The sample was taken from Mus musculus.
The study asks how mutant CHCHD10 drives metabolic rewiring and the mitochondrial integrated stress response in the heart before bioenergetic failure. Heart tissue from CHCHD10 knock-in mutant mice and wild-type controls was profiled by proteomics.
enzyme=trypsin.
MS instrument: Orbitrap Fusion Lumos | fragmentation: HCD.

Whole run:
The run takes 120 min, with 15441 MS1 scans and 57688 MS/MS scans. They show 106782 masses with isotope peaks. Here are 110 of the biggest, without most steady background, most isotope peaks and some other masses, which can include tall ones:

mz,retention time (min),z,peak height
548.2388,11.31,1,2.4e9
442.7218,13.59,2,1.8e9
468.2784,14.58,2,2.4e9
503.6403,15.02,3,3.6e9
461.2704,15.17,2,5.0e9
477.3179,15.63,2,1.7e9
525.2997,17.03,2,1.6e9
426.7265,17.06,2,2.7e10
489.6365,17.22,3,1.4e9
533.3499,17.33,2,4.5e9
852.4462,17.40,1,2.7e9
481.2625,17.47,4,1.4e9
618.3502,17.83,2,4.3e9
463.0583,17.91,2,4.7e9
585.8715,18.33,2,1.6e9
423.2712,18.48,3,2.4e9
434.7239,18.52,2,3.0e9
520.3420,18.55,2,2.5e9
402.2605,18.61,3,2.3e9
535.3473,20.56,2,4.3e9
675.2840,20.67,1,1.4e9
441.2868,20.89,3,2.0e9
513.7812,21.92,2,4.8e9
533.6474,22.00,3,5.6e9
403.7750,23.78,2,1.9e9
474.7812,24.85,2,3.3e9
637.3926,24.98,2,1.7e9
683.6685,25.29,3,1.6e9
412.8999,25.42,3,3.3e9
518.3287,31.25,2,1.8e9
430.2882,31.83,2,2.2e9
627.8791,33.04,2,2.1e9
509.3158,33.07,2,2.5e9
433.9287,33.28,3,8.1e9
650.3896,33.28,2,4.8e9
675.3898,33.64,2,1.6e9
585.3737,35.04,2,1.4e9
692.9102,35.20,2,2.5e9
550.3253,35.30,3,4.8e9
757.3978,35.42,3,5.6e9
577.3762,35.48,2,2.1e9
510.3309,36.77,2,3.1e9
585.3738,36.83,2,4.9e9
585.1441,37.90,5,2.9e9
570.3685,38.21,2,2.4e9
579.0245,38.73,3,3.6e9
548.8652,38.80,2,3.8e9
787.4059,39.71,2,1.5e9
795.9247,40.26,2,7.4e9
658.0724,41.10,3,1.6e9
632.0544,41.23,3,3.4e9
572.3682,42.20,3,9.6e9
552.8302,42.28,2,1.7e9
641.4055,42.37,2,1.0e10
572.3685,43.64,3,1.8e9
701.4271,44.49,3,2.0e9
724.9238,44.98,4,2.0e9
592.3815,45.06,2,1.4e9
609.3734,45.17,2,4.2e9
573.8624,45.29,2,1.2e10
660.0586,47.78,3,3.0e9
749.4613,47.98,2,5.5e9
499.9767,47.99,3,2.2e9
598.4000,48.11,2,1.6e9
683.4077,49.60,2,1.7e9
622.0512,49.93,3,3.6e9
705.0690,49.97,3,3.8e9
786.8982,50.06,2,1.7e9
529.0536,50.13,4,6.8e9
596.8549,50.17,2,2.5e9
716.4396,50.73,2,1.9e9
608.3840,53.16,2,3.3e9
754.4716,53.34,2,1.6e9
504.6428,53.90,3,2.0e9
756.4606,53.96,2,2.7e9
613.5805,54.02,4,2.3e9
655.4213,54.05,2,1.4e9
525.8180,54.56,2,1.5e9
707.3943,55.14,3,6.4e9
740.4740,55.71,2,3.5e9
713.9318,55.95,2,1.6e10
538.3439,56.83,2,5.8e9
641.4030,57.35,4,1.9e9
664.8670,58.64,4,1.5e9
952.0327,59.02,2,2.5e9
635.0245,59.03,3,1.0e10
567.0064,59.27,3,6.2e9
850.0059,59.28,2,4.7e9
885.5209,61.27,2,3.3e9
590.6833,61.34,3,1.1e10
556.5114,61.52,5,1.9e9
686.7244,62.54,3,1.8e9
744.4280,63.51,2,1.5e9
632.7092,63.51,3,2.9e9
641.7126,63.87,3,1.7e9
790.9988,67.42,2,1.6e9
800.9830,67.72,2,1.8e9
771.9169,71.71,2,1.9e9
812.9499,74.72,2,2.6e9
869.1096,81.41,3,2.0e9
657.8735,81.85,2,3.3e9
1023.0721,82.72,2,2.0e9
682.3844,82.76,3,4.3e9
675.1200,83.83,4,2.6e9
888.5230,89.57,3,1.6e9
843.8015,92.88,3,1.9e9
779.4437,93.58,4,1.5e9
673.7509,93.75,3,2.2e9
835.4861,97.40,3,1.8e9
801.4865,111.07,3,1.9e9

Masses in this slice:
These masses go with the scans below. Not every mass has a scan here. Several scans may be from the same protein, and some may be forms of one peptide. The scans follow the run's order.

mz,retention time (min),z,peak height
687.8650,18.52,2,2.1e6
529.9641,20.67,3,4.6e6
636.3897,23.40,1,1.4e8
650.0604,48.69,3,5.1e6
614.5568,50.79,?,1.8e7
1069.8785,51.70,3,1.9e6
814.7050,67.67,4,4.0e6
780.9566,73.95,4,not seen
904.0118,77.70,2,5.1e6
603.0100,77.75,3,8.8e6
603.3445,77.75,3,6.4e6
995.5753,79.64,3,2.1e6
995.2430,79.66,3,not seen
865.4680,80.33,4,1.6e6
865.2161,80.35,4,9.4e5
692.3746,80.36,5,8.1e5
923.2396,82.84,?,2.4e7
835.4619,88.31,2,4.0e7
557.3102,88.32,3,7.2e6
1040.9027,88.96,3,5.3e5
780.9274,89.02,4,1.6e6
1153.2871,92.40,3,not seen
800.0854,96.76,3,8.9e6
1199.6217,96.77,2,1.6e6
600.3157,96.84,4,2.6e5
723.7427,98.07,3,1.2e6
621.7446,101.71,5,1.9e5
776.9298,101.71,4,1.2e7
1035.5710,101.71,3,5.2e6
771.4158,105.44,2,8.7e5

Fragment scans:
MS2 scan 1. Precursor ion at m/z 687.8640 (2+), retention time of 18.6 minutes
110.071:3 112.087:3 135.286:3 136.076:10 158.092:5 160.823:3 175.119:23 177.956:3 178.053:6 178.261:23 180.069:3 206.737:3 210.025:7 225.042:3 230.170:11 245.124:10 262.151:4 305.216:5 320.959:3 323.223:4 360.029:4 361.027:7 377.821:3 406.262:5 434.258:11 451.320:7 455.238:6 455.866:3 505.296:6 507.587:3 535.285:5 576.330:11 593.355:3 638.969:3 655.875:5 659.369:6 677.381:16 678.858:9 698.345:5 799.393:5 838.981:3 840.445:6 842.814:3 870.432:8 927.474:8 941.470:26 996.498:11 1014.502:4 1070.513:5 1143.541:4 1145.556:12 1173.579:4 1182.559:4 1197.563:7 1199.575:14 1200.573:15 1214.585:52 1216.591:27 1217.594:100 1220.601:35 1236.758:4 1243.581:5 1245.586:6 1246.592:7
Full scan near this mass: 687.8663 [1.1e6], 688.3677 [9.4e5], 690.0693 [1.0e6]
Matched peaks: 941.470 -> y9; 175.119 -> y1; 677.381 -> b4; 434.258 -> b1; 996.498 -> b7-18; 576.330 -> b3; 245.124 -> y2-17; 136.076 -> Y immonium; 678.858 -> prec-18^2; 927.474 -> b6; 870.432 -> y8; 505.296 -> b2; 659.369 -> b4-18; 840.445 -> b5; 698.345 -> y6; 406.262 -> a1; 305.216 -> intact tag; 158.092 -> y1-17; 535.285 -> y5; 799.393 -> y7; 1014.502 -> b7; 262.151 -> y2; 112.087 -> R-17 immonium
Top hit: [+304.2071]-EAATYSSVSR
Est. probability: 99%
Protein: ENH isoform 1e (Pdlim5, D9J302)

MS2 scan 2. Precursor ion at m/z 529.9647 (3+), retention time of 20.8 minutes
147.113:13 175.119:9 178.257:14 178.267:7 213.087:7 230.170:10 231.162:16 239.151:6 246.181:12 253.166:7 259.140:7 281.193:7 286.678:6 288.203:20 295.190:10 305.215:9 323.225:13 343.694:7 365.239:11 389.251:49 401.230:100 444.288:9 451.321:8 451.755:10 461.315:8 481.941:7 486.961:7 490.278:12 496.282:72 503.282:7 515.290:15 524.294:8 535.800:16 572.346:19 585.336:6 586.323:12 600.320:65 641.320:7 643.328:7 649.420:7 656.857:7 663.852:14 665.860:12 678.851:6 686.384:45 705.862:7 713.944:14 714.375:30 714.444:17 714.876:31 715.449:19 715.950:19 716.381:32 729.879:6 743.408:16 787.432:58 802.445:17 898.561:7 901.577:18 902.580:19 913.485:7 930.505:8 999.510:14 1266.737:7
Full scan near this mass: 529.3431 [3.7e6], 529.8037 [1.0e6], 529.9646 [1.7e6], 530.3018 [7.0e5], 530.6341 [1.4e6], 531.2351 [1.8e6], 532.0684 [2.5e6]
Matched peaks: 401.230 -> b4^2; 600.320 -> b8^2; 787.432 -> y7; 389.251 -> y3; 686.384 -> y6; 572.346 -> b2-17; 231.162 -> b1^2; 535.800 -> b7^2; 999.510 -> y9; 451.755 -> b5^2; 295.190 -> b2^2; 305.215 -> intact tag; 461.315 -> b1; 259.140 -> y2-17; 213.087 -> int(PD); 343.694 -> y6^2; 656.857 -> b9^2; 286.678 -> b2-17^2
Top hit: [+304.2071]-RQPDTPAELRT
Est. probability: 99%
Protein: Maleylacetoacetate isomerase (Gstz1, Q9WVL0)

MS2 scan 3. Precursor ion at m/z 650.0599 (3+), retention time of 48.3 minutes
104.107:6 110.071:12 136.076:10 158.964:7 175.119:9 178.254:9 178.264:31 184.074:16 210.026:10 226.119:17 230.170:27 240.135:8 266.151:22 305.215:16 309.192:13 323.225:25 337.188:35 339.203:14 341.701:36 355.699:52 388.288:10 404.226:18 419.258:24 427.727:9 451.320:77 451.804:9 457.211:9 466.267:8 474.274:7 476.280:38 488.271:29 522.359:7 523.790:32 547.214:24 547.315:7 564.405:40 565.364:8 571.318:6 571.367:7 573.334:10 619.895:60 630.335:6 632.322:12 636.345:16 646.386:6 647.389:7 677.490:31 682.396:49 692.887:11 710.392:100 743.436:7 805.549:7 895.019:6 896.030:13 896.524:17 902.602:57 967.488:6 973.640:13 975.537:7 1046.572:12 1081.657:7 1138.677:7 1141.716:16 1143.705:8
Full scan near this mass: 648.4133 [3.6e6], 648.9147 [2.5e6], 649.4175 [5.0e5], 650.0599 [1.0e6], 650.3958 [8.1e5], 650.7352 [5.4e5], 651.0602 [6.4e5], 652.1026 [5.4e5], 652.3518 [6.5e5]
Matched peaks: 710.392 -> b4; 451.320 -> y1; 619.895 -> y9^2; 902.602 -> y5; 355.699 -> b4^2; 682.396 -> a4; 564.405 -> y2; 476.280 -> b2; 337.188 -> int(PPAA); 523.790 -> b8^2; 677.490 -> y3; 488.271 -> b7^2; 419.258 -> b1; 266.151 -> int(PPA); 404.226 -> b5^2; 226.119 -> int(PQ); 305.215 -> intact tag; 636.345 -> b10^2; 339.203 -> int(PQL); 973.640 -> y6; 110.071 -> H immonium; 1046.572 -> b8; 692.887 -> b11^2; 573.334 -> b3; 451.804 -> y5^2; 240.135 -> int(PAA); 975.537 -> b7; 805.549 -> y4; 571.367 -> y8^2
Top hit: [+304.2071]-NGPHPPAAPQLLK[+304.2071]
Est. probability: 99%
Protein: ENH isoform 1e (Pdlim5, D9J302)

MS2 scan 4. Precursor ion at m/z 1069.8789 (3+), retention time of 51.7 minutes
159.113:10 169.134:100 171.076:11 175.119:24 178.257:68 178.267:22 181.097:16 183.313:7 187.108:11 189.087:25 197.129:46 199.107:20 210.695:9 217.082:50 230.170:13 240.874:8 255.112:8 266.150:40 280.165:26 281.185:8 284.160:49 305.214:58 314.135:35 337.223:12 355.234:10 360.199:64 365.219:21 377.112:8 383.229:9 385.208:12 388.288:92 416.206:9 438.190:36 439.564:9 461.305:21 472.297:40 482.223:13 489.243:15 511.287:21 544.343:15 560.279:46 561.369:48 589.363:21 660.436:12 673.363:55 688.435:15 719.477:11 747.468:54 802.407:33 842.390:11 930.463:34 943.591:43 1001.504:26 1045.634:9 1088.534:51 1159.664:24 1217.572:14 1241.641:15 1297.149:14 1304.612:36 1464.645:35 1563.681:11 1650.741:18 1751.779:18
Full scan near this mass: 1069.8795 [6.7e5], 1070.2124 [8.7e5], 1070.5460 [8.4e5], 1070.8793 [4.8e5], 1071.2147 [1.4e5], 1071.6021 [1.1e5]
Matched peaks: 360.199 -> y3; 305.214 -> intact tag; 673.363 -> y6; 747.468 -> int(SVQK[+304.2071]); 1088.534 -> y10; 217.082 -> b2; 284.160 -> int(PVS); 560.279 -> y5; 943.591 -> int(PVSVQK[+304.2071]); 266.150 -> int(PVS-18); 1304.612 -> y12; 314.135 -> b3; 1464.645 -> y13; 930.463 -> y8; 802.407 -> y7; 1001.504 -> y9; 189.087 -> a2; 1159.664 -> b8; 175.119 -> y1; 511.287 -> int(PVSVQ); 1751.779 -> y16; 1650.741 -> y15; 489.243 -> y4; 1217.572 -> y11; 482.223 -> b5-18; 660.436 -> int(VQK[+304.2071]); 383.229 -> int(PVSV); 377.112 -> int(C[+57.0215]SE)
Top hit: SEPVSVQK[+304.2071]PTVTSVC[+57.0215]SESAQELAEGQR
Est. probability: 99%
Protein: ENH isoform 1e (Pdlim5, D9J302)

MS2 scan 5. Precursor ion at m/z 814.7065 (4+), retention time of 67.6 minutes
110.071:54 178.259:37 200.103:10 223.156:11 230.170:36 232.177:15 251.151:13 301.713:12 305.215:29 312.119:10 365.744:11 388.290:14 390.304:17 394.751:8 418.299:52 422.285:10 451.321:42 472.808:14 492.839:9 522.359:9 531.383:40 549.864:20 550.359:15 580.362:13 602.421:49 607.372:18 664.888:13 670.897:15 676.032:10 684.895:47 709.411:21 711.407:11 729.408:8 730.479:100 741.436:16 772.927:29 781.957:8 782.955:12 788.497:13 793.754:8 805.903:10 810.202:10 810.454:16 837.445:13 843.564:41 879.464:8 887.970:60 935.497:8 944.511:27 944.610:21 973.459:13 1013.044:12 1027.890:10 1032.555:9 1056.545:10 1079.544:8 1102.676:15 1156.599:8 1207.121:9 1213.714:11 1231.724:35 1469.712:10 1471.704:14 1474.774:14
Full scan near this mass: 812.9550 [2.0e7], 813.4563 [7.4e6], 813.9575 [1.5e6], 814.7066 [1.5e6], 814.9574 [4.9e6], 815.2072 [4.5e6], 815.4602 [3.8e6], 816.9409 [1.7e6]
Matched peaks: 730.479 -> b4; 887.970 -> y10^2; 110.071 -> H immonium; 418.299 -> b1; 602.421 -> b3; 684.895 -> b10^2; 451.321 -> y1; 843.564 -> b5; 531.383 -> b2; 1231.724 -> b9; 305.215 -> intact tag; 772.927 -> y8^2; 944.511 -> y11^2; 944.610 -> b6; 549.864 -> y4^2; 607.372 -> y5^2; 390.304 -> a1; 741.436 -> b11^2; 810.454 -> prec-17^4; 1102.676 -> b8; 664.888 -> y6^2; 837.445 -> y9^2; 251.151 -> int(HL); 1013.044 -> y12^2; 782.955 -> b12-18^2; 223.156 -> int(HL-28); 1213.714 -> b9-18; 810.202 -> prec-18^4; 200.103 -> int(AQ); 492.839 -> y3^2; 1207.121 -> y16^2; 1156.599 -> y15^2; 729.408 -> y7^2; 879.464 -> y10-17^2; 1079.544 -> b17^2
Top hit: [+304.2071]-ILAQITGTEHLTESEN[+0.9840]DNTK[+304.2071]K[+304.2071]
Est. probability: 95%
Protein: ENH isoform 1e (Pdlim5, D9J302)

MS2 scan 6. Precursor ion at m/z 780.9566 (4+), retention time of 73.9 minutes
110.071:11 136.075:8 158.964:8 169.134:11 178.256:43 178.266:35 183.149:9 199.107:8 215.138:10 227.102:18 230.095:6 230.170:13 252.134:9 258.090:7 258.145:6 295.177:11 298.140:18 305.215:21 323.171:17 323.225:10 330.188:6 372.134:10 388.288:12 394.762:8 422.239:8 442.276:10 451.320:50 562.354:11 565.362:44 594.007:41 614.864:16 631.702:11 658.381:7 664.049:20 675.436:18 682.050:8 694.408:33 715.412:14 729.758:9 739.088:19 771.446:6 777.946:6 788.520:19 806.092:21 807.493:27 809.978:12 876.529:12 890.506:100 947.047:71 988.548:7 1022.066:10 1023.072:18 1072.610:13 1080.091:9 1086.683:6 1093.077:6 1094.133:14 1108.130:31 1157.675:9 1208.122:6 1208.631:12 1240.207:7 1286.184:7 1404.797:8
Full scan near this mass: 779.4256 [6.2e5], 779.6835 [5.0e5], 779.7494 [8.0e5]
Matched peaks: 890.506 -> b14^2; 947.047 -> b15^2; 451.320 -> y1; 565.362 -> y2; 594.007 -> b14^3; 694.408 -> y3; 1108.130 -> b19^2; 807.493 -> y4; 305.215 -> intact tag; 664.049 -> b16^3; 788.520 -> b5; 739.088 -> b19^3; 675.436 -> b4; 323.171 -> int(PPGA); 614.864 -> y9^2; 715.412 -> b18^3; 1072.610 -> b18^2; 110.071 -> H immonium; 631.702 -> b15^3; 562.354 -> b3; 252.134 -> int(PPG); 1157.675 -> b20^2; 422.239 -> int(PPGAV); 1086.683 -> b8
Top hit: [+304.2071]-GTVIIIANHGDRIDIPPGAVLENK[+304.2071]
Est. probability: 99%
Protein: UTP--glucose-1-phosphate uridylyltransferase (Ugp2, Q91ZJ5)

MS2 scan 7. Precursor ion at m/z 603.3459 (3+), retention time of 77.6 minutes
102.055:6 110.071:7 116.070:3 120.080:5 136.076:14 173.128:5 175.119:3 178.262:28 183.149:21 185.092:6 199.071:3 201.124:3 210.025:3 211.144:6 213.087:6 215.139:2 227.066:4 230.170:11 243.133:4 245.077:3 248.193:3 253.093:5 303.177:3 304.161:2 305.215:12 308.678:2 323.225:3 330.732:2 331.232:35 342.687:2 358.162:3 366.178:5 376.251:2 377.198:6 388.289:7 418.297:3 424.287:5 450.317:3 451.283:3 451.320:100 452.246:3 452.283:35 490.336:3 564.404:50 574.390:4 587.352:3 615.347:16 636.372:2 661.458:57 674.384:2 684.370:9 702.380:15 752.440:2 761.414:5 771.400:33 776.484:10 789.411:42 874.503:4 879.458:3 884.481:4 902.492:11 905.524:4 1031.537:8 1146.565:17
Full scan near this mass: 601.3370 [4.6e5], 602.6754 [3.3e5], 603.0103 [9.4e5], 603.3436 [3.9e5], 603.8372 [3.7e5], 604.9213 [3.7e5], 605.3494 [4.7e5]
Matched peaks: 451.320 -> y1; 661.458 -> y3; 564.404 -> y2; 789.411 -> b4; 331.232 -> y3^2; 452.283 -> b1; 771.400 -> b4-18; 183.149 -> int(PL-28); 1146.565 -> b7; 615.347 -> b2; 702.380 -> b3; 136.076 -> Y immonium; 305.215 -> intact tag; 902.492 -> b5; 776.484 -> y4; 684.370 -> b3-18; 1031.537 -> b6; 185.092 -> int(DP-28); 213.087 -> int(DP); 211.144 -> int(PL); 102.055 -> E immonium; 120.080 -> F immonium; 761.414 -> a4; 173.128 -> int(SL-28); 424.287 -> a1; 243.133 -> int(LE); 905.524 -> y5; 874.503 -> a5; 884.481 -> b5-18; 227.066 -> int(ED-18); 358.162 -> int(LED); 201.124 -> int(SL); 245.077 -> int(ED); 587.352 -> a2; 674.384 -> a3; 215.139 -> int(LE-28)
Top hit: [+304.2071]-FYSSLEDPLK[+304.2071] via the M+1 peak
Est. probability: 99%
Protein: ENH isoform 1e (Pdlim5, D9J302)

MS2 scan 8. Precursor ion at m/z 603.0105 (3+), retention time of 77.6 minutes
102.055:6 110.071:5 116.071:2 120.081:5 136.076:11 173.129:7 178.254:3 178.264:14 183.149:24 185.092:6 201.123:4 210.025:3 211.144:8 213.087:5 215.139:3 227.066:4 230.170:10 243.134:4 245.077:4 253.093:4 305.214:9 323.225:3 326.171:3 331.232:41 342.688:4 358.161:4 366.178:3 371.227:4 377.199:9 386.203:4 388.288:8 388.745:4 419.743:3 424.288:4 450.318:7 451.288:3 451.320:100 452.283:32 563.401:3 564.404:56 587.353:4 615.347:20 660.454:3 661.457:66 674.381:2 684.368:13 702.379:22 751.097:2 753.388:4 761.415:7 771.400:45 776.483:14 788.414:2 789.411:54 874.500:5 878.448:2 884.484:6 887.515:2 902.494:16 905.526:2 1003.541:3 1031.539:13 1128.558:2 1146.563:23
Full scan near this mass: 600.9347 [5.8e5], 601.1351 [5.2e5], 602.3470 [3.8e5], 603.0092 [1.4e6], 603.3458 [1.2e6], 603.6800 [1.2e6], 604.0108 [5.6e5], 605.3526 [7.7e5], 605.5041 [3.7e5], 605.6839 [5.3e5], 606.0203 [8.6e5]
Matched peaks: 451.320 -> y1; 661.457 -> y3; 564.404 -> y2; 789.411 -> b4; 771.400 -> b4-18; 331.232 -> y3^2; 452.283 -> b1; 183.149 -> int(PL-28); 1146.563 -> b7; 702.379 -> b3; 615.347 -> b2; 902.494 -> b5; 776.483 -> y4; 684.368 -> b3-18; 1031.539 -> b6; 136.076 -> Y immonium; 305.214 -> intact tag; 211.144 -> int(PL); 173.129 -> int(SL-28); 761.415 -> a4; 884.484 -> b5-18; 185.092 -> int(DP-28); 102.055 -> E immonium; 213.087 -> int(DP); 120.081 -> F immonium; 874.500 -> a5; 424.288 -> a1; 358.161 -> int(LED); 243.134 -> int(LE); 227.066 -> int(ED-18); 245.077 -> int(ED); 587.353 -> a2; 201.123 -> int(SL); 388.745 -> y4^2; 215.139 -> int(LE-28); 1003.541 -> a6; 326.171 -> int(DPL); 905.526 -> y5; 887.515 -> y5-18; 674.381 -> a3; 1128.558 -> b7-18
Top hit: [+304.2071]-FYSSLEDPLK[+304.2071]
Est. probability: 99%
Protein: ENH isoform 1e (Pdlim5, D9J302)

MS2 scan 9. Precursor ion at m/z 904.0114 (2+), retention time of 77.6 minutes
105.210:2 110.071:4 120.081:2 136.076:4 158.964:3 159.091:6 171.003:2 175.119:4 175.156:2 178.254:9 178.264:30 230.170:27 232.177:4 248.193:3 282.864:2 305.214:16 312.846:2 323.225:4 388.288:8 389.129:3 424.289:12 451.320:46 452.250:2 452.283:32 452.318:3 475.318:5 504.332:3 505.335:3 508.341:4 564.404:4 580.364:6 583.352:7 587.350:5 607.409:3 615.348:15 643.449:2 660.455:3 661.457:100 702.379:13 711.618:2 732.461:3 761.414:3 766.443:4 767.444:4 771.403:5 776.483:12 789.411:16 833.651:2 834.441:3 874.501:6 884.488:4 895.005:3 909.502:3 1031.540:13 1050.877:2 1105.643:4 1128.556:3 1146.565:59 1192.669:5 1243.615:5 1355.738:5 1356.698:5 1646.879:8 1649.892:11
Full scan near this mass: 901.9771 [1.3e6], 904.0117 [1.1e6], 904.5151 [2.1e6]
The same neutral mass as scan 8, at another charge and at about the same time. The peaks in common include scan 8's b3, b4, b6, b7, y1, y2, y3 and y4.
Matched peaks: 661.457 -> y3; 1146.565 -> b7; 451.320 -> y1; 452.283 -> b1; 305.214 -> intact tag; 789.411 -> b4; 615.348 -> b2; 1031.540 -> b6; 702.379 -> b3; 776.483 -> y4; 424.289 -> a1; 1192.669 -> y8; 1243.615 -> b8; 1356.698 -> b9; 1355.738 -> y9; 771.403 -> b4-18; 587.350 -> a2; 1105.643 -> y7; 884.488 -> b5-18; 564.404 -> y2; 136.076 -> Y immonium; 895.005 -> prec-18^2; 1128.556 -> b7-18; 761.414 -> a4; 643.449 -> y3-18; 120.081 -> F immonium
Top hit: [+304.2071]-FYSSLEDPLK[+304.2071]
Est. probability: 99%
Protein: ENH isoform 1e (Pdlim5, D9J302)

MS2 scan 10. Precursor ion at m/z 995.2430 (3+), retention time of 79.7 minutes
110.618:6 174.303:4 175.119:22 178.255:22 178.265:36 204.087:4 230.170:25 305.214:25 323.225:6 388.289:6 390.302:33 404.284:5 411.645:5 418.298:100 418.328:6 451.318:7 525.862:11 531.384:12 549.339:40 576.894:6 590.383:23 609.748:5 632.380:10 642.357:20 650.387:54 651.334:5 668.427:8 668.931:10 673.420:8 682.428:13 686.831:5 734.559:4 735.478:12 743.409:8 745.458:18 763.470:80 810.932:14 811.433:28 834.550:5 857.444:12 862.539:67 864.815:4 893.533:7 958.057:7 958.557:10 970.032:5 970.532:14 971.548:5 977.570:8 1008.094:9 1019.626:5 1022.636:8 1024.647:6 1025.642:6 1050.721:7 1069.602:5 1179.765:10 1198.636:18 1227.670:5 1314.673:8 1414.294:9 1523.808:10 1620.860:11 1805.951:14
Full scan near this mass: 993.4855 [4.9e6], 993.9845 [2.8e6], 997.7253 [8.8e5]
Matched peaks: 418.298 -> b1; 390.302 -> a1; 305.214 -> intact tag; 590.383 -> b5^2; 175.119 -> y1; 642.357 -> y6; 1198.636 -> y11; 970.532 -> y9; 810.932 -> y15^2; 682.428 -> b7^2; 531.384 -> b2; 857.444 -> y8; 1620.860 -> y15; 525.862 -> b4^2; 1523.808 -> y14; 1179.765 -> b5; 958.557 -> b12^2 isotope; 743.409 -> y7; 673.420 -> b7-18^2; 1050.721 -> b4; 958.057 -> b12^2; 893.533 -> b11^2; 1069.602 -> y10; 651.334 -> int(PPIDEV)
Top hit: [+304.2071]-LLSK[+304.2071]EPSPPIDEVINTPGVVDR
Est. probability: 99%
Protein: Importin subunit alpha-7 (Kpna6, O35345)

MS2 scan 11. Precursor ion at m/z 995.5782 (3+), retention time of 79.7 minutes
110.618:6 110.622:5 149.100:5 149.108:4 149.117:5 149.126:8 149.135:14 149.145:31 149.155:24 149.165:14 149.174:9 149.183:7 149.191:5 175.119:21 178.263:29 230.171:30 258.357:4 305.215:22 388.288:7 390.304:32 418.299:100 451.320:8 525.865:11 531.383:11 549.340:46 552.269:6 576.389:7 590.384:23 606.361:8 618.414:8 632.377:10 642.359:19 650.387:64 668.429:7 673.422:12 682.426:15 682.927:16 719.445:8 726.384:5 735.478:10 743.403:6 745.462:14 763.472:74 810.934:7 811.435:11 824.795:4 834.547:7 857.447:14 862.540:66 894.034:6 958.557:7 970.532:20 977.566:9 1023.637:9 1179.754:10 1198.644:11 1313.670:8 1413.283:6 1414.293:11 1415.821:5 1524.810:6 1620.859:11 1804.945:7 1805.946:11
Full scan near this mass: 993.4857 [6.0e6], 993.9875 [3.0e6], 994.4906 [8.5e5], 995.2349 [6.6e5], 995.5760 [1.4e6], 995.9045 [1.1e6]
Matched peaks: 418.299 -> b1; 390.304 -> a1; 590.384 -> b5^2; 305.215 -> intact tag; 175.119 -> y1; 970.532 -> y9; 642.359 -> y6; 682.927 -> b7^2 isotope; 682.426 -> b7^2; 857.447 -> y8; 673.422 -> b7-18^2; 811.435 -> y15^2 isotope; 1805.946 -> y17 isotope; 525.865 -> b4^2; 1198.644 -> y11; 1620.859 -> y15; 531.383 -> b2; 1179.754 -> b5; 618.414 -> b3; 1313.670 -> y12; 1804.945 -> y17; 810.934 -> y15^2; 743.403 -> y7; 552.269 -> int(PPIDE); 726.384 -> y7-17
Top hit: [+304.2071]-LLSK[+304.2071]EPSPPIDEVINTPGVVDR via the M+1 peak
Est. probability: 99%
Protein: Importin subunit alpha-7 (Kpna6, O35345)

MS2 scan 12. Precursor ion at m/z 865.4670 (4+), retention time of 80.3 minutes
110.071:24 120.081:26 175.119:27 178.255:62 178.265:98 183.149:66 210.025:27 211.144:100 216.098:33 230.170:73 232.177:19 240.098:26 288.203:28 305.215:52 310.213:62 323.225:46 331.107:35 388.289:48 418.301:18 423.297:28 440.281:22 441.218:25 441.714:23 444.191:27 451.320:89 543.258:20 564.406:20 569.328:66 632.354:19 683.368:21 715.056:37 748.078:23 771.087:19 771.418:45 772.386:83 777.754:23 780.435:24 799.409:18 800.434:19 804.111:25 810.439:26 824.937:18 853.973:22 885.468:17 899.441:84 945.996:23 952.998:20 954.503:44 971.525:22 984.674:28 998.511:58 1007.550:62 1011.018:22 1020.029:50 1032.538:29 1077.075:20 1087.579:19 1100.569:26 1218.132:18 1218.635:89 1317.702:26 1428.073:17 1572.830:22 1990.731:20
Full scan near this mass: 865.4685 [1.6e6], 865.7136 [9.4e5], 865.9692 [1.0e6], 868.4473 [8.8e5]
Matched peaks: 451.320 -> y1; 899.441 -> b5; 569.328 -> b2; 310.213 -> int(VPL); 998.511 -> b6; 305.215 -> intact tag; 1020.029 -> y12^2; 771.418 -> y8-18^2; 954.503 -> y11^2; 423.297 -> int(PLVL); 984.674 -> y3; 120.081 -> F immonium; 780.435 -> y8^2; 945.996 -> y11-17^2; 1011.018 -> y12-18^2; 853.973 -> y9^2; 683.368 -> b3
Top hit: [+304.2071]-TYNTDVPLVLMNSFN[+0.9840]TDEDTK[+304.2071]K[+304.2071]
Est. probability: 60%
Alternatives: [+304.2071]-TYNTDVPLVLMN[+0.9840]SFNTDEDTK[+304.2071]K[+304.2071], probability 10%; [+304.2071]-TYNTDVPLVLMNSFNTDEDTK[+304.2071]K[+304.2071] via the M+1 peak, probability 10%
Protein: UTP--glucose-1-phosphate uridylyltransferase (Ugp2, Q91ZJ5), if the peptide is right

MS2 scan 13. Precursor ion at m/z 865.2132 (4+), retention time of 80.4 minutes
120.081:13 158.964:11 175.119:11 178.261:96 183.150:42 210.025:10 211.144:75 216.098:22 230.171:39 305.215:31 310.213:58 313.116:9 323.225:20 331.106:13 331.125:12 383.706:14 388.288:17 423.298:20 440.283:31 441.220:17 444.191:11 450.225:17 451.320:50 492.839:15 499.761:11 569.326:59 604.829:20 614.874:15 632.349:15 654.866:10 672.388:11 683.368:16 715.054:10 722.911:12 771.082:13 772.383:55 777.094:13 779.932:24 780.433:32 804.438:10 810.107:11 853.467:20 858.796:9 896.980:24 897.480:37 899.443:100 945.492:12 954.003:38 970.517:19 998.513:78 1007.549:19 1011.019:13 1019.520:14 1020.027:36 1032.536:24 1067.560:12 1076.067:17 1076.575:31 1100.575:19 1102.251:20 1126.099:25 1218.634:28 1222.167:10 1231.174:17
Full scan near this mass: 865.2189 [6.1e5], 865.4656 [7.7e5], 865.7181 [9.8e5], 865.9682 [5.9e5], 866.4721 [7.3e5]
Matched peaks: 899.443 -> b5; 998.513 -> b6; 569.326 -> b2; 310.213 -> int(VPL); 451.320 -> y1; 954.003 -> y11^2; 897.480 -> y10^2 isotope; 780.433 -> y8^2 isotope; 1076.575 -> y13^2 isotope; 305.215 -> intact tag; 779.932 -> y8^2; 896.980 -> y10^2; 423.298 -> int(PLVL); 853.467 -> y9^2; 970.517 -> a6; 1076.067 -> y13^2; 683.368 -> b3; 492.839 -> y3^2; 614.874 -> y5^2; 1019.520 -> y12^2; 120.081 -> F immonium; 1011.019 -> y12-17^2; 331.125 -> int(NTD); 722.911 -> y7^2; 945.492 -> y11-17^2; 1067.560 -> y13-17^2; 672.388 -> y6^2; 1222.167 -> y16-17^2; 313.116 -> int(NTD-18)
Top hit: [+304.2071]-TYNTDVPLVLMNSFNTDEDTK[+304.2071]K[+304.2071]
Est. probability: 99%
Protein: UTP--glucose-1-phosphate uridylyltransferase (Ugp2, Q91ZJ5)

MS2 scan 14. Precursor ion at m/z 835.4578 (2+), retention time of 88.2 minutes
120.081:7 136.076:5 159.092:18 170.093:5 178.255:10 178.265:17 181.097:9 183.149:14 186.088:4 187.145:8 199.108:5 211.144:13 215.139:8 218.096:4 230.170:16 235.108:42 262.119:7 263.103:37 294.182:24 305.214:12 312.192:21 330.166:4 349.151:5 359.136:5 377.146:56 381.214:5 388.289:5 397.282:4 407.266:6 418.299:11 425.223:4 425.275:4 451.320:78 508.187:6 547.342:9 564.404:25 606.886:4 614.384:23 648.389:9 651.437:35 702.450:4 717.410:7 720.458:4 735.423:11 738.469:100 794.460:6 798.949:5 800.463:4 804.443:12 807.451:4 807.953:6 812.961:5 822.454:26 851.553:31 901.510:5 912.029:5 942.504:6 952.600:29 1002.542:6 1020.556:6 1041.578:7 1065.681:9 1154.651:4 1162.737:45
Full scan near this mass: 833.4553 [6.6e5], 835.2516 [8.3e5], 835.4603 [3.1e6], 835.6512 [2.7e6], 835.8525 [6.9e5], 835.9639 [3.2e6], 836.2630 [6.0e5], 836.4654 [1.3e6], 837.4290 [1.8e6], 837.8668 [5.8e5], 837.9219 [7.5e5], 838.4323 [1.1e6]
Matched peaks: 738.469 -> y4; 451.320 -> y1; 377.146 -> b3; 1162.737 -> y8; 235.108 -> a2; 263.103 -> b2; 651.437 -> y3; 851.553 -> y5; 952.600 -> y6; 564.404 -> y2; 294.182 -> int(PLT-18); 312.192 -> int(PLT); 183.149 -> int(PL-28); 211.144 -> int(PL); 305.214 -> intact tag; 1065.681 -> y7; 187.145 -> int(LT-28); 215.139 -> int(LT); 120.081 -> F immonium; 262.119 -> int(FN); 508.187 -> b4; 359.136 -> b3-18; 349.151 -> a3; 720.458 -> y4-18; 425.275 -> int(PLTI)
Top hit: DFNMPLTISSLK[+304.2071]
Est. probability: 90%
Protein: ENH isoform 1e (Pdlim5, D9J302)

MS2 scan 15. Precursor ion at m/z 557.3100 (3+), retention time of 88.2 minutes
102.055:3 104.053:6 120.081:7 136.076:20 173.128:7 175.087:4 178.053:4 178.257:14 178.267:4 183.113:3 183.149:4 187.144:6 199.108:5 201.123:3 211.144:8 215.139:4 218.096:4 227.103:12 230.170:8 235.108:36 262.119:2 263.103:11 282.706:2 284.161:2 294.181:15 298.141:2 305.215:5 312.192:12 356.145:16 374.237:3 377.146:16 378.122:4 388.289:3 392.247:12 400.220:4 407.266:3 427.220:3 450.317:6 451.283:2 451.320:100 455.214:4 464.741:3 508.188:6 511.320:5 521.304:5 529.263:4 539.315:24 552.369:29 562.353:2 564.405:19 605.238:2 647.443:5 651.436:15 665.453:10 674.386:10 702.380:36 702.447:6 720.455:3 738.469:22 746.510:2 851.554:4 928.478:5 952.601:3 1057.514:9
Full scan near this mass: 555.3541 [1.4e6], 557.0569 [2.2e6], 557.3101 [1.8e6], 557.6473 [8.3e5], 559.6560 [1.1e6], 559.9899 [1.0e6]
The same neutral mass as scan 14, at another charge and at about the same time. Shared peaks include that scan's b3, b4, y1, y2, y3, y4, y5 and y6.
Matched peaks: 451.320 -> y1; 235.108 -> a2; 738.469 -> y4; 564.405 -> y2; 377.146 -> b3; 651.436 -> y3; 294.181 -> int(PLT-18); 312.192 -> int(PLT); 263.103 -> b2; 211.144 -> int(PL); 173.128 -> int(IS-28); 120.081 -> F immonium; 508.188 -> b4; 187.144 -> int(LT-28); 104.053 -> M immonium; 305.215 -> intact tag; 183.149 -> int(PL-28); 851.554 -> y5; 215.139 -> int(LT); 952.601 -> y6; 183.113 -> int(IS-18); 720.455 -> y4-18; 201.123 -> int(IS); 282.706 -> y2^2; 605.238 -> b5; 262.119 -> int(FN)
Top hit: DFNMPLTISSLK[+304.2071]
Est. probability: 99%
Protein: ENH isoform 1e (Pdlim5, D9J302)

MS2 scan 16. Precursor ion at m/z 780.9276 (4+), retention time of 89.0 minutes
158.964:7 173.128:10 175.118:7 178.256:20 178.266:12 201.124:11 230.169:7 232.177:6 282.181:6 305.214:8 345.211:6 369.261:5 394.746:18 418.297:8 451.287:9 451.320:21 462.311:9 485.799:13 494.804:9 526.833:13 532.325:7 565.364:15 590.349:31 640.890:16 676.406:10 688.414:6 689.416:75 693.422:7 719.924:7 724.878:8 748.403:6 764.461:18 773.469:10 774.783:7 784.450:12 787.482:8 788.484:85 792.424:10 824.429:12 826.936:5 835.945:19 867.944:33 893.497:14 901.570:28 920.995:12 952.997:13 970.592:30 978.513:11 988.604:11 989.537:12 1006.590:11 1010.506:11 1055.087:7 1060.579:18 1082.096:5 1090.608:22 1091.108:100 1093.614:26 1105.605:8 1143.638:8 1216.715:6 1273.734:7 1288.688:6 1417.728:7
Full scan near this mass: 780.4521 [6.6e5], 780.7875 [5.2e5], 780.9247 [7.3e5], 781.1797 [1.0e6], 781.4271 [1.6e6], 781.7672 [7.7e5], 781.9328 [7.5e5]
Matched peaks: 788.484 -> b5; 689.416 -> b4; 867.944 -> y13^2; 590.349 -> b3; 970.592 -> b7-18; 901.570 -> b6; 451.320 -> y1; 835.945 -> y13-64^2; 764.461 -> y4; 565.364 -> y2; 893.497 -> y5; 952.997 -> y15^2; 824.429 -> y12^2; 920.995 -> y15-64^2; 978.513 -> y16-64^2; 988.604 -> b7; 1006.590 -> y6; 1010.506 -> y16^2; 201.124 -> int(LS); 173.128 -> int(LS-28); 792.424 -> y12-64^2; 305.214 -> intact tag; 1105.605 -> b19-18^2; 724.878 -> y10^2; 418.297 -> b1; 1143.638 -> y7; 1273.734 -> b10; 693.422 -> y3; 1216.715 -> b9
Top hit: [+304.2071]-IGDVVLSIDGISAQGM[+15.9949]THLEAQNK[+304.2071]
Est. probability: 99%
Protein: ENH isoform 1e (Pdlim5, D9J302)
Further peaks fit a co-eluting peptide: [+304.2071]-K[+304.2071]SVEEVASEIQPFLR [z=3] - 175.118 -> y1; 532.325 -> y4; 773.469 -> y6; 989.537 -> y8; 1060.579 -> y9; 1288.688 -> y11; 1417.728 -> y12

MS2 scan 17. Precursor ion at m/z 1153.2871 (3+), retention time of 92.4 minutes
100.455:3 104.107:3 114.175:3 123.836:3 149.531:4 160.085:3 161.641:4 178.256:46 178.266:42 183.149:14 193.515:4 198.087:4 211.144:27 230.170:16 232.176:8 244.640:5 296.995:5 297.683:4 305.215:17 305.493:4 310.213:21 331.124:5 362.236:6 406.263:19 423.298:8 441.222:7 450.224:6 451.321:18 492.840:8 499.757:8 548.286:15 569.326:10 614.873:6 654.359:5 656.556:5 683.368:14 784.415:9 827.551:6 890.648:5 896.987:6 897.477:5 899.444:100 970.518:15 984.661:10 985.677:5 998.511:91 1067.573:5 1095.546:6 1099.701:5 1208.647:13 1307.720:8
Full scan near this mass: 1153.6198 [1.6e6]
Same neutral mass as scan 13, at another charge, but 12 min later. Recurring here: scan 13's b2, b3, b5, b6, y1, y3^2, y5^2 and y10^2.
Matched peaks: 899.444 -> b5; 998.511 -> b6; 211.144 -> int(PL); 310.213 -> int(VPL); 406.263 -> b1; 451.321 -> y1; 305.215 -> intact tag; 970.518 -> a6; 183.149 -> int(PL-28); 683.368 -> b3; 1208.647 -> b8; 984.661 -> y3; 569.326 -> b2; 784.415 -> b4; 423.298 -> int(PLVL); 1307.720 -> b9; 492.840 -> y3^2; 614.873 -> y5^2; 896.987 -> y10^2; 1099.701 -> y4; 331.124 -> int(NTD)
Top hit: [+304.2071]-TYNTDVPLVLMNSFNTDEDTK[+304.2071]K[+304.2071]
Est. probability: 99%
Protein: UTP--glucose-1-phosphate uridylyltransferase (Ugp2, Q91ZJ5)

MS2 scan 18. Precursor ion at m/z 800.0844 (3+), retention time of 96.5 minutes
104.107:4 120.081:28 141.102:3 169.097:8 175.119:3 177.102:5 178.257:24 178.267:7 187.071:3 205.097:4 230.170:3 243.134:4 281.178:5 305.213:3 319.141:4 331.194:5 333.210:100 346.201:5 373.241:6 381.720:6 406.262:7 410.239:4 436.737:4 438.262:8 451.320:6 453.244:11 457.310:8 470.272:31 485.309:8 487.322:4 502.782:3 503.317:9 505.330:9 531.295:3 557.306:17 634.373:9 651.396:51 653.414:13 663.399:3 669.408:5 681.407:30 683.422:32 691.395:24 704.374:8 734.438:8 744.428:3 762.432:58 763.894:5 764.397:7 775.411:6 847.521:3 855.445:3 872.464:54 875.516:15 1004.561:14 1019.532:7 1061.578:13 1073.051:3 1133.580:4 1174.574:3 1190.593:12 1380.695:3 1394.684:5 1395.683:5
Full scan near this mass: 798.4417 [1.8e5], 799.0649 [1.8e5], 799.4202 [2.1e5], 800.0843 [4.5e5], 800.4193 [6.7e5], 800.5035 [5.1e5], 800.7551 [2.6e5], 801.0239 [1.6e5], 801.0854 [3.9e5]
Matched peaks: 762.432 -> b5; 872.464 -> y8; 470.272 -> y4; 120.081 -> F immonium; 691.395 -> b4; 557.306 -> y5; 875.516 -> b6; 1004.561 -> b7; 1061.578 -> b8; 1190.593 -> y11; 453.244 -> y4-17; 634.373 -> b3; 505.330 -> b2; 704.374 -> y6; 169.097 -> int(PA); 734.438 -> a5; 1019.532 -> y9; 406.262 -> b1; 775.411 -> y7; 1395.683 -> y13 isotope; 1394.684 -> y13; 177.102 -> int(GF-28); 487.322 -> b2-18; 319.141 -> int(FGN); 243.134 -> int(LE); 205.097 -> int(GF); 1133.580 -> y10; 436.737 -> y8^2; 141.102 -> int(PA-28); 663.399 -> a4; 744.428 -> b5-18; 305.213 -> intact tag; 847.521 -> a6; 187.071 -> int(EG); 175.119 -> y1
Top hit: [+304.2071]-TVEGALEGFGNFPAFSPPTR
Est. probability: 99%
Protein: ENH isoform 1e (Pdlim5, D9J302)

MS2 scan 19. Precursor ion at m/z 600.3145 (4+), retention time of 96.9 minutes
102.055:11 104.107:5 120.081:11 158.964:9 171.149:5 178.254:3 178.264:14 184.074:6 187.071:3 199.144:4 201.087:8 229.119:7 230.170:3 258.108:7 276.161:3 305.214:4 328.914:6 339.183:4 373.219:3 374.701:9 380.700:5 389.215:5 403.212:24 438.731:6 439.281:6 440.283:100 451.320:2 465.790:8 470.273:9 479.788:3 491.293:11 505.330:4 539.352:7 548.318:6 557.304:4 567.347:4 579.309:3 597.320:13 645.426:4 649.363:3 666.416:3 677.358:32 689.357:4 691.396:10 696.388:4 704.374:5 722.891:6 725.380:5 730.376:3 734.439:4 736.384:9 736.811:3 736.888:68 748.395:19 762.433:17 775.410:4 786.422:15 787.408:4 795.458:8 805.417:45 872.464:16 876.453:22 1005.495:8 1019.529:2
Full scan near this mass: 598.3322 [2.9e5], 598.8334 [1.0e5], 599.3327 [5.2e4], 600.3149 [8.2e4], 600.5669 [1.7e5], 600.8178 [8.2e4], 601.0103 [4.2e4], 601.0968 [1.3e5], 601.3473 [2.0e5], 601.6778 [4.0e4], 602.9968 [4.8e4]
Same neutral mass as scan 18, in a different charge state and at about the same time. Shared peaks include that scan's b4, b5, y4, y5, y6, y7, y8 and y9.
Matched peaks: 762.433 -> b5; 872.464 -> y8; 120.081 -> F immonium; 102.055 -> E immonium; 691.396 -> b4; 470.273 -> y4; 704.374 -> y6; 557.304 -> y5; 775.410 -> y7; 734.439 -> a5; 305.214 -> intact tag; 505.330 -> b2; 373.219 -> y3; 1019.529 -> y9
Top hit: [+304.2071]-TVEGALEGFGNFPAFSPPTR
Est. probability: 90%
Protein: ENH isoform 1e (Pdlim5, D9J302)

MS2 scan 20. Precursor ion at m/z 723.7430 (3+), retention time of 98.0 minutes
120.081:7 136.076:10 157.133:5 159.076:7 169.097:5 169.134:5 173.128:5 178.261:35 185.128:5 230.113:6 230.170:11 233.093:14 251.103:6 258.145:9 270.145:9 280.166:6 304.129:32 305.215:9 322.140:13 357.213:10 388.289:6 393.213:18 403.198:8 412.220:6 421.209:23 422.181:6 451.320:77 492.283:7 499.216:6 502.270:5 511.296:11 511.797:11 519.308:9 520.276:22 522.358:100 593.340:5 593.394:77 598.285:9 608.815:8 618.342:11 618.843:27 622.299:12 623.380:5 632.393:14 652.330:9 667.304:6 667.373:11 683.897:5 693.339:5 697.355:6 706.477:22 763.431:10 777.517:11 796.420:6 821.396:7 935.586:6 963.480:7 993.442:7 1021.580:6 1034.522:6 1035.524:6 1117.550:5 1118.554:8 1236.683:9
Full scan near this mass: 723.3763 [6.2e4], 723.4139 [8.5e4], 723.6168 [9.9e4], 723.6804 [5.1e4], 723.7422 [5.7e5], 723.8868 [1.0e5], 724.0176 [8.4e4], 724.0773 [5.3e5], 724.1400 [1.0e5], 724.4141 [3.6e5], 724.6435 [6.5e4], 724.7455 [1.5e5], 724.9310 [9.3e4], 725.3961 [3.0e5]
Matched peaks: 522.358 -> y2; 451.320 -> y1; 593.394 -> y3; 304.129 -> b3-18; 421.209 -> b4; 706.477 -> y4; 520.276 -> b5; 393.213 -> a4; 233.093 -> b2-18; 322.140 -> b3; 777.517 -> y5; 136.076 -> Y immonium; 357.213 -> int(SAVV); 305.215 -> intact tag; 258.145 -> int(SAV); 403.198 -> b4-18; 963.480 -> b10; 492.283 -> a5; 159.076 -> int(SA); 1035.524 -> b11 isotope; 1034.522 -> b11; 251.103 -> b2; 935.586 -> y7; 230.113 -> int(SAA); 1117.550 -> b12-18; 157.133 -> int(AL-28); 185.128 -> int(AL); 502.270 -> b5-18
Top hit: YSAVVVSDAAATVSAALAAK[+304.2071]
Est. probability: 99%
Protein: ENH isoform 1e (Pdlim5, D9J302)

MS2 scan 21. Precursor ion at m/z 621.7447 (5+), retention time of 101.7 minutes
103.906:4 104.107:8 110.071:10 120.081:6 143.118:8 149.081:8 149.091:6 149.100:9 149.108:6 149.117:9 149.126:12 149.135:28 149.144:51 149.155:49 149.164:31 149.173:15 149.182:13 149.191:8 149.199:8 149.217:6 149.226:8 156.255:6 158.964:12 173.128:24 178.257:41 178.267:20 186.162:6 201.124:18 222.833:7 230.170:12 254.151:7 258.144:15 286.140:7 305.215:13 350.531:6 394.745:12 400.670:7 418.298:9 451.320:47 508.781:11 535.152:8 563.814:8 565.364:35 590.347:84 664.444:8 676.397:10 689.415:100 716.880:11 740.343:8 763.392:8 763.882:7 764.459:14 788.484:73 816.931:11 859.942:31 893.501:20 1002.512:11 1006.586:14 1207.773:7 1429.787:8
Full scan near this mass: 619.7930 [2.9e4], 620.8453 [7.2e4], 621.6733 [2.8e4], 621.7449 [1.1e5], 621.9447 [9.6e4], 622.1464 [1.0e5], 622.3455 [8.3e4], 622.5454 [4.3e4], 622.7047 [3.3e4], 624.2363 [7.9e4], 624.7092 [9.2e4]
Compared with scan 16, the neutral mass is about 15.99 Da lighter. Shared peaks include that scan's b3, b4, b5, y1, y2, y4, y5 and y6. Shifted by that mass, divided by the ion's charge: scan 16's y10^2 to 716.880, y13^2 to 859.942, y16^2 to 1002.512.
Matched peaks: 689.415 -> b4; 590.347 -> b3; 788.484 -> b5; 451.320 -> y1; 565.364 -> y2; 859.942 -> y13^2; 173.128 -> int(LS-28); 893.501 -> y5; 201.124 -> int(LS); 258.144 -> int(GIS); 1006.586 -> y6; 764.459 -> y4; 305.215 -> intact tag; 716.880 -> y10^2; 1002.512 -> y16^2; 676.397 -> y3-17; 110.071 -> H immonium; 418.298 -> b1; 563.814 -> y7-17^2; 286.140 -> int(IDG)
Top hit: [+304.2071]-IGDVVLSIDGISAQGMTHLEAQNK[+304.2071]
Est. probability: 99%
Protein: ENH isoform 1e (Pdlim5, D9J302)

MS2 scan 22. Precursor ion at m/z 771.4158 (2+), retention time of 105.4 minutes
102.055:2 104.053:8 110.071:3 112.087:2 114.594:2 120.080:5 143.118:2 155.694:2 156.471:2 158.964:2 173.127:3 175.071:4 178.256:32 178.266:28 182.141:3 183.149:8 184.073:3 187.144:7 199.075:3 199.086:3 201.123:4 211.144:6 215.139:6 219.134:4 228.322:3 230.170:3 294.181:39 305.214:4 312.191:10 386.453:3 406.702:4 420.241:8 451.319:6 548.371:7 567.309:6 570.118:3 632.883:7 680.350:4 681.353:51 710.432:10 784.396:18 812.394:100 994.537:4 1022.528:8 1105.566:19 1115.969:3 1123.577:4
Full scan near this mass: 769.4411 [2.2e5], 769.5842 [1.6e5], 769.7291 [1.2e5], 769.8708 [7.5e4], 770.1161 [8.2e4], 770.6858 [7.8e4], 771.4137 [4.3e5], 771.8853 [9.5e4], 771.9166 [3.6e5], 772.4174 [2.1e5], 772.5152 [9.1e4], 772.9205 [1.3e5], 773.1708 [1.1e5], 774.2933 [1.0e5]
Matched peaks: 812.394 -> b4; 681.353 -> b3; 294.181 -> int(PLT-18); 1105.566 -> b7-18; 784.396 -> a4; 312.191 -> int(PLT); 104.053 -> M immonium; 1022.528 -> b6; 420.241 -> b1; 183.149 -> int(PL-28); 187.144 -> int(LT-28); 215.139 -> int(LT); 567.309 -> b2; 211.144 -> int(PL); 120.080 -> F immonium; 994.537 -> a6; 201.123 -> y2-18; 219.134 -> y2; 175.071 -> int(SS); 305.214 -> intact tag; 1123.577 -> b7
Top hit: [+304.2071]-DFNMPLTISSL
Est. probability: 99%
Protein: ENH isoform 1e (Pdlim5, D9J302)

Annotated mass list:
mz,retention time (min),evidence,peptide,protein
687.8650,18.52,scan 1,[+304.2071]-EAATYSSVSR,Pdlim5
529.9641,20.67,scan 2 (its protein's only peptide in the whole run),[+304.2071]-RQPDTPAELRT,Gstz1 (rests on one peptide)
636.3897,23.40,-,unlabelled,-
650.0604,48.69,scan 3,[+304.2071]-NGPHPPAAPQLLK[+304.2071],Pdlim5
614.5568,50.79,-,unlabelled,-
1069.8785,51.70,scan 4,SEPVSVQK[+304.2071]PTVTSVC[+57.0215]SESAQELAEGQR,Pdlim5
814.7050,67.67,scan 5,[+304.2071]-ILAQITGTEHLTESEN[+0.9840]DNTK[+304.2071]K[+304.2071],Pdlim5
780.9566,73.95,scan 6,[+304.2071]-GTVIIIANHGDRIDIPPGAVLENK[+304.2071],Ugp2
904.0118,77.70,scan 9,[+304.2071]-FYSSLEDPLK[+304.2071],Pdlim5
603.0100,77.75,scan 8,[+304.2071]-FYSSLEDPLK[+304.2071],Pdlim5
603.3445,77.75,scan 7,[+304.2071]-FYSSLEDPLK[+304.2071] via the M+1 peak,Pdlim5
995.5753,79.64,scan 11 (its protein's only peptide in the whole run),[+304.2071]-LLSK[+304.2071]EPSPPIDEVINTPGVVDR via the M+1 peak,Kpna6 (rests on one peptide)
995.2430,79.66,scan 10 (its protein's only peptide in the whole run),[+304.2071]-LLSK[+304.2071]EPSPPIDEVINTPGVVDR,Kpna6 (rests on one peptide)
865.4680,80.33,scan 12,[+304.2071]-TYNTDVPLVLMNSFN[+0.9840]TDEDTK[+304.2071]K[+304.2071] (uncertain),"Ugp2, if the peptide is right"
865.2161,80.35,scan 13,[+304.2071]-TYNTDVPLVLMNSFNTDEDTK[+304.2071]K[+304.2071],Ugp2
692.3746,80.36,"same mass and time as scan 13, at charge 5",[+304.2071]-TYNTDVPLVLMNSFNTDEDTK[+304.2071]K[+304.2071],Ugp2
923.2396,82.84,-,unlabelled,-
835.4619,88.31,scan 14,DFNMPLTISSLK[+304.2071],Pdlim5
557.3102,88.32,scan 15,DFNMPLTISSLK[+304.2071],Pdlim5
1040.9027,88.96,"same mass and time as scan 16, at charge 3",[+304.2071]-IGDVVLSIDGISAQGM[+15.9949]THLEAQNK[+304.2071],Pdlim5
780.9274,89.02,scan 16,[+304.2071]-IGDVVLSIDGISAQGM[+15.9949]THLEAQNK[+304.2071],Pdlim5
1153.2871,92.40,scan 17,[+304.2071]-TYNTDVPLVLMNSFNTDEDTK[+304.2071]K[+304.2071],Ugp2
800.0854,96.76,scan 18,[+304.2071]-TVEGALEGFGNFPAFSPPTR,Pdlim5
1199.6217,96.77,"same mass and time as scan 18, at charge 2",[+304.2071]-TVEGALEGFGNFPAFSPPTR,Pdlim5
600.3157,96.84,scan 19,[+304.2071]-TVEGALEGFGNFPAFSPPTR,Pdlim5
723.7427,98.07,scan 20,YSAVVVSDAAATVSAALAAK[+304.2071],Pdlim5
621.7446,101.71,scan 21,[+304.2071]-IGDVVLSIDGISAQGMTHLEAQNK[+304.2071],Pdlim5
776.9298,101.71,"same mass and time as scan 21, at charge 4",[+304.2071]-IGDVVLSIDGISAQGMTHLEAQNK[+304.2071],Pdlim5
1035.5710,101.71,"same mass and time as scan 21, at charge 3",[+304.2071]-IGDVVLSIDGISAQGMTHLEAQNK[+304.2071],Pdlim5
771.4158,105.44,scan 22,[+304.2071]-DFNMPLTISSL,Pdlim5

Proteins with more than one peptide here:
- Scans 1, 3, 4, 5, 7, 8, 9, 14, 15, 16, 18, 19, 20, 21 and 22: 10 peptides of ENH isoform 1e (Pdlim5, D9J302). These scans cover residues 23-34, 46-69, 90-116, 176-196, 199-221, 232-241 and 245-284 of its 614 residues.
- Scans 6, 13 and 17: 2 peptides of UTP--glucose-1-phosphate uridylyltransferase (Ugp2, Q91ZJ5). These scans cover residues 152-173 and 474-497 of its 508 residues. Scan 12 may belong here too.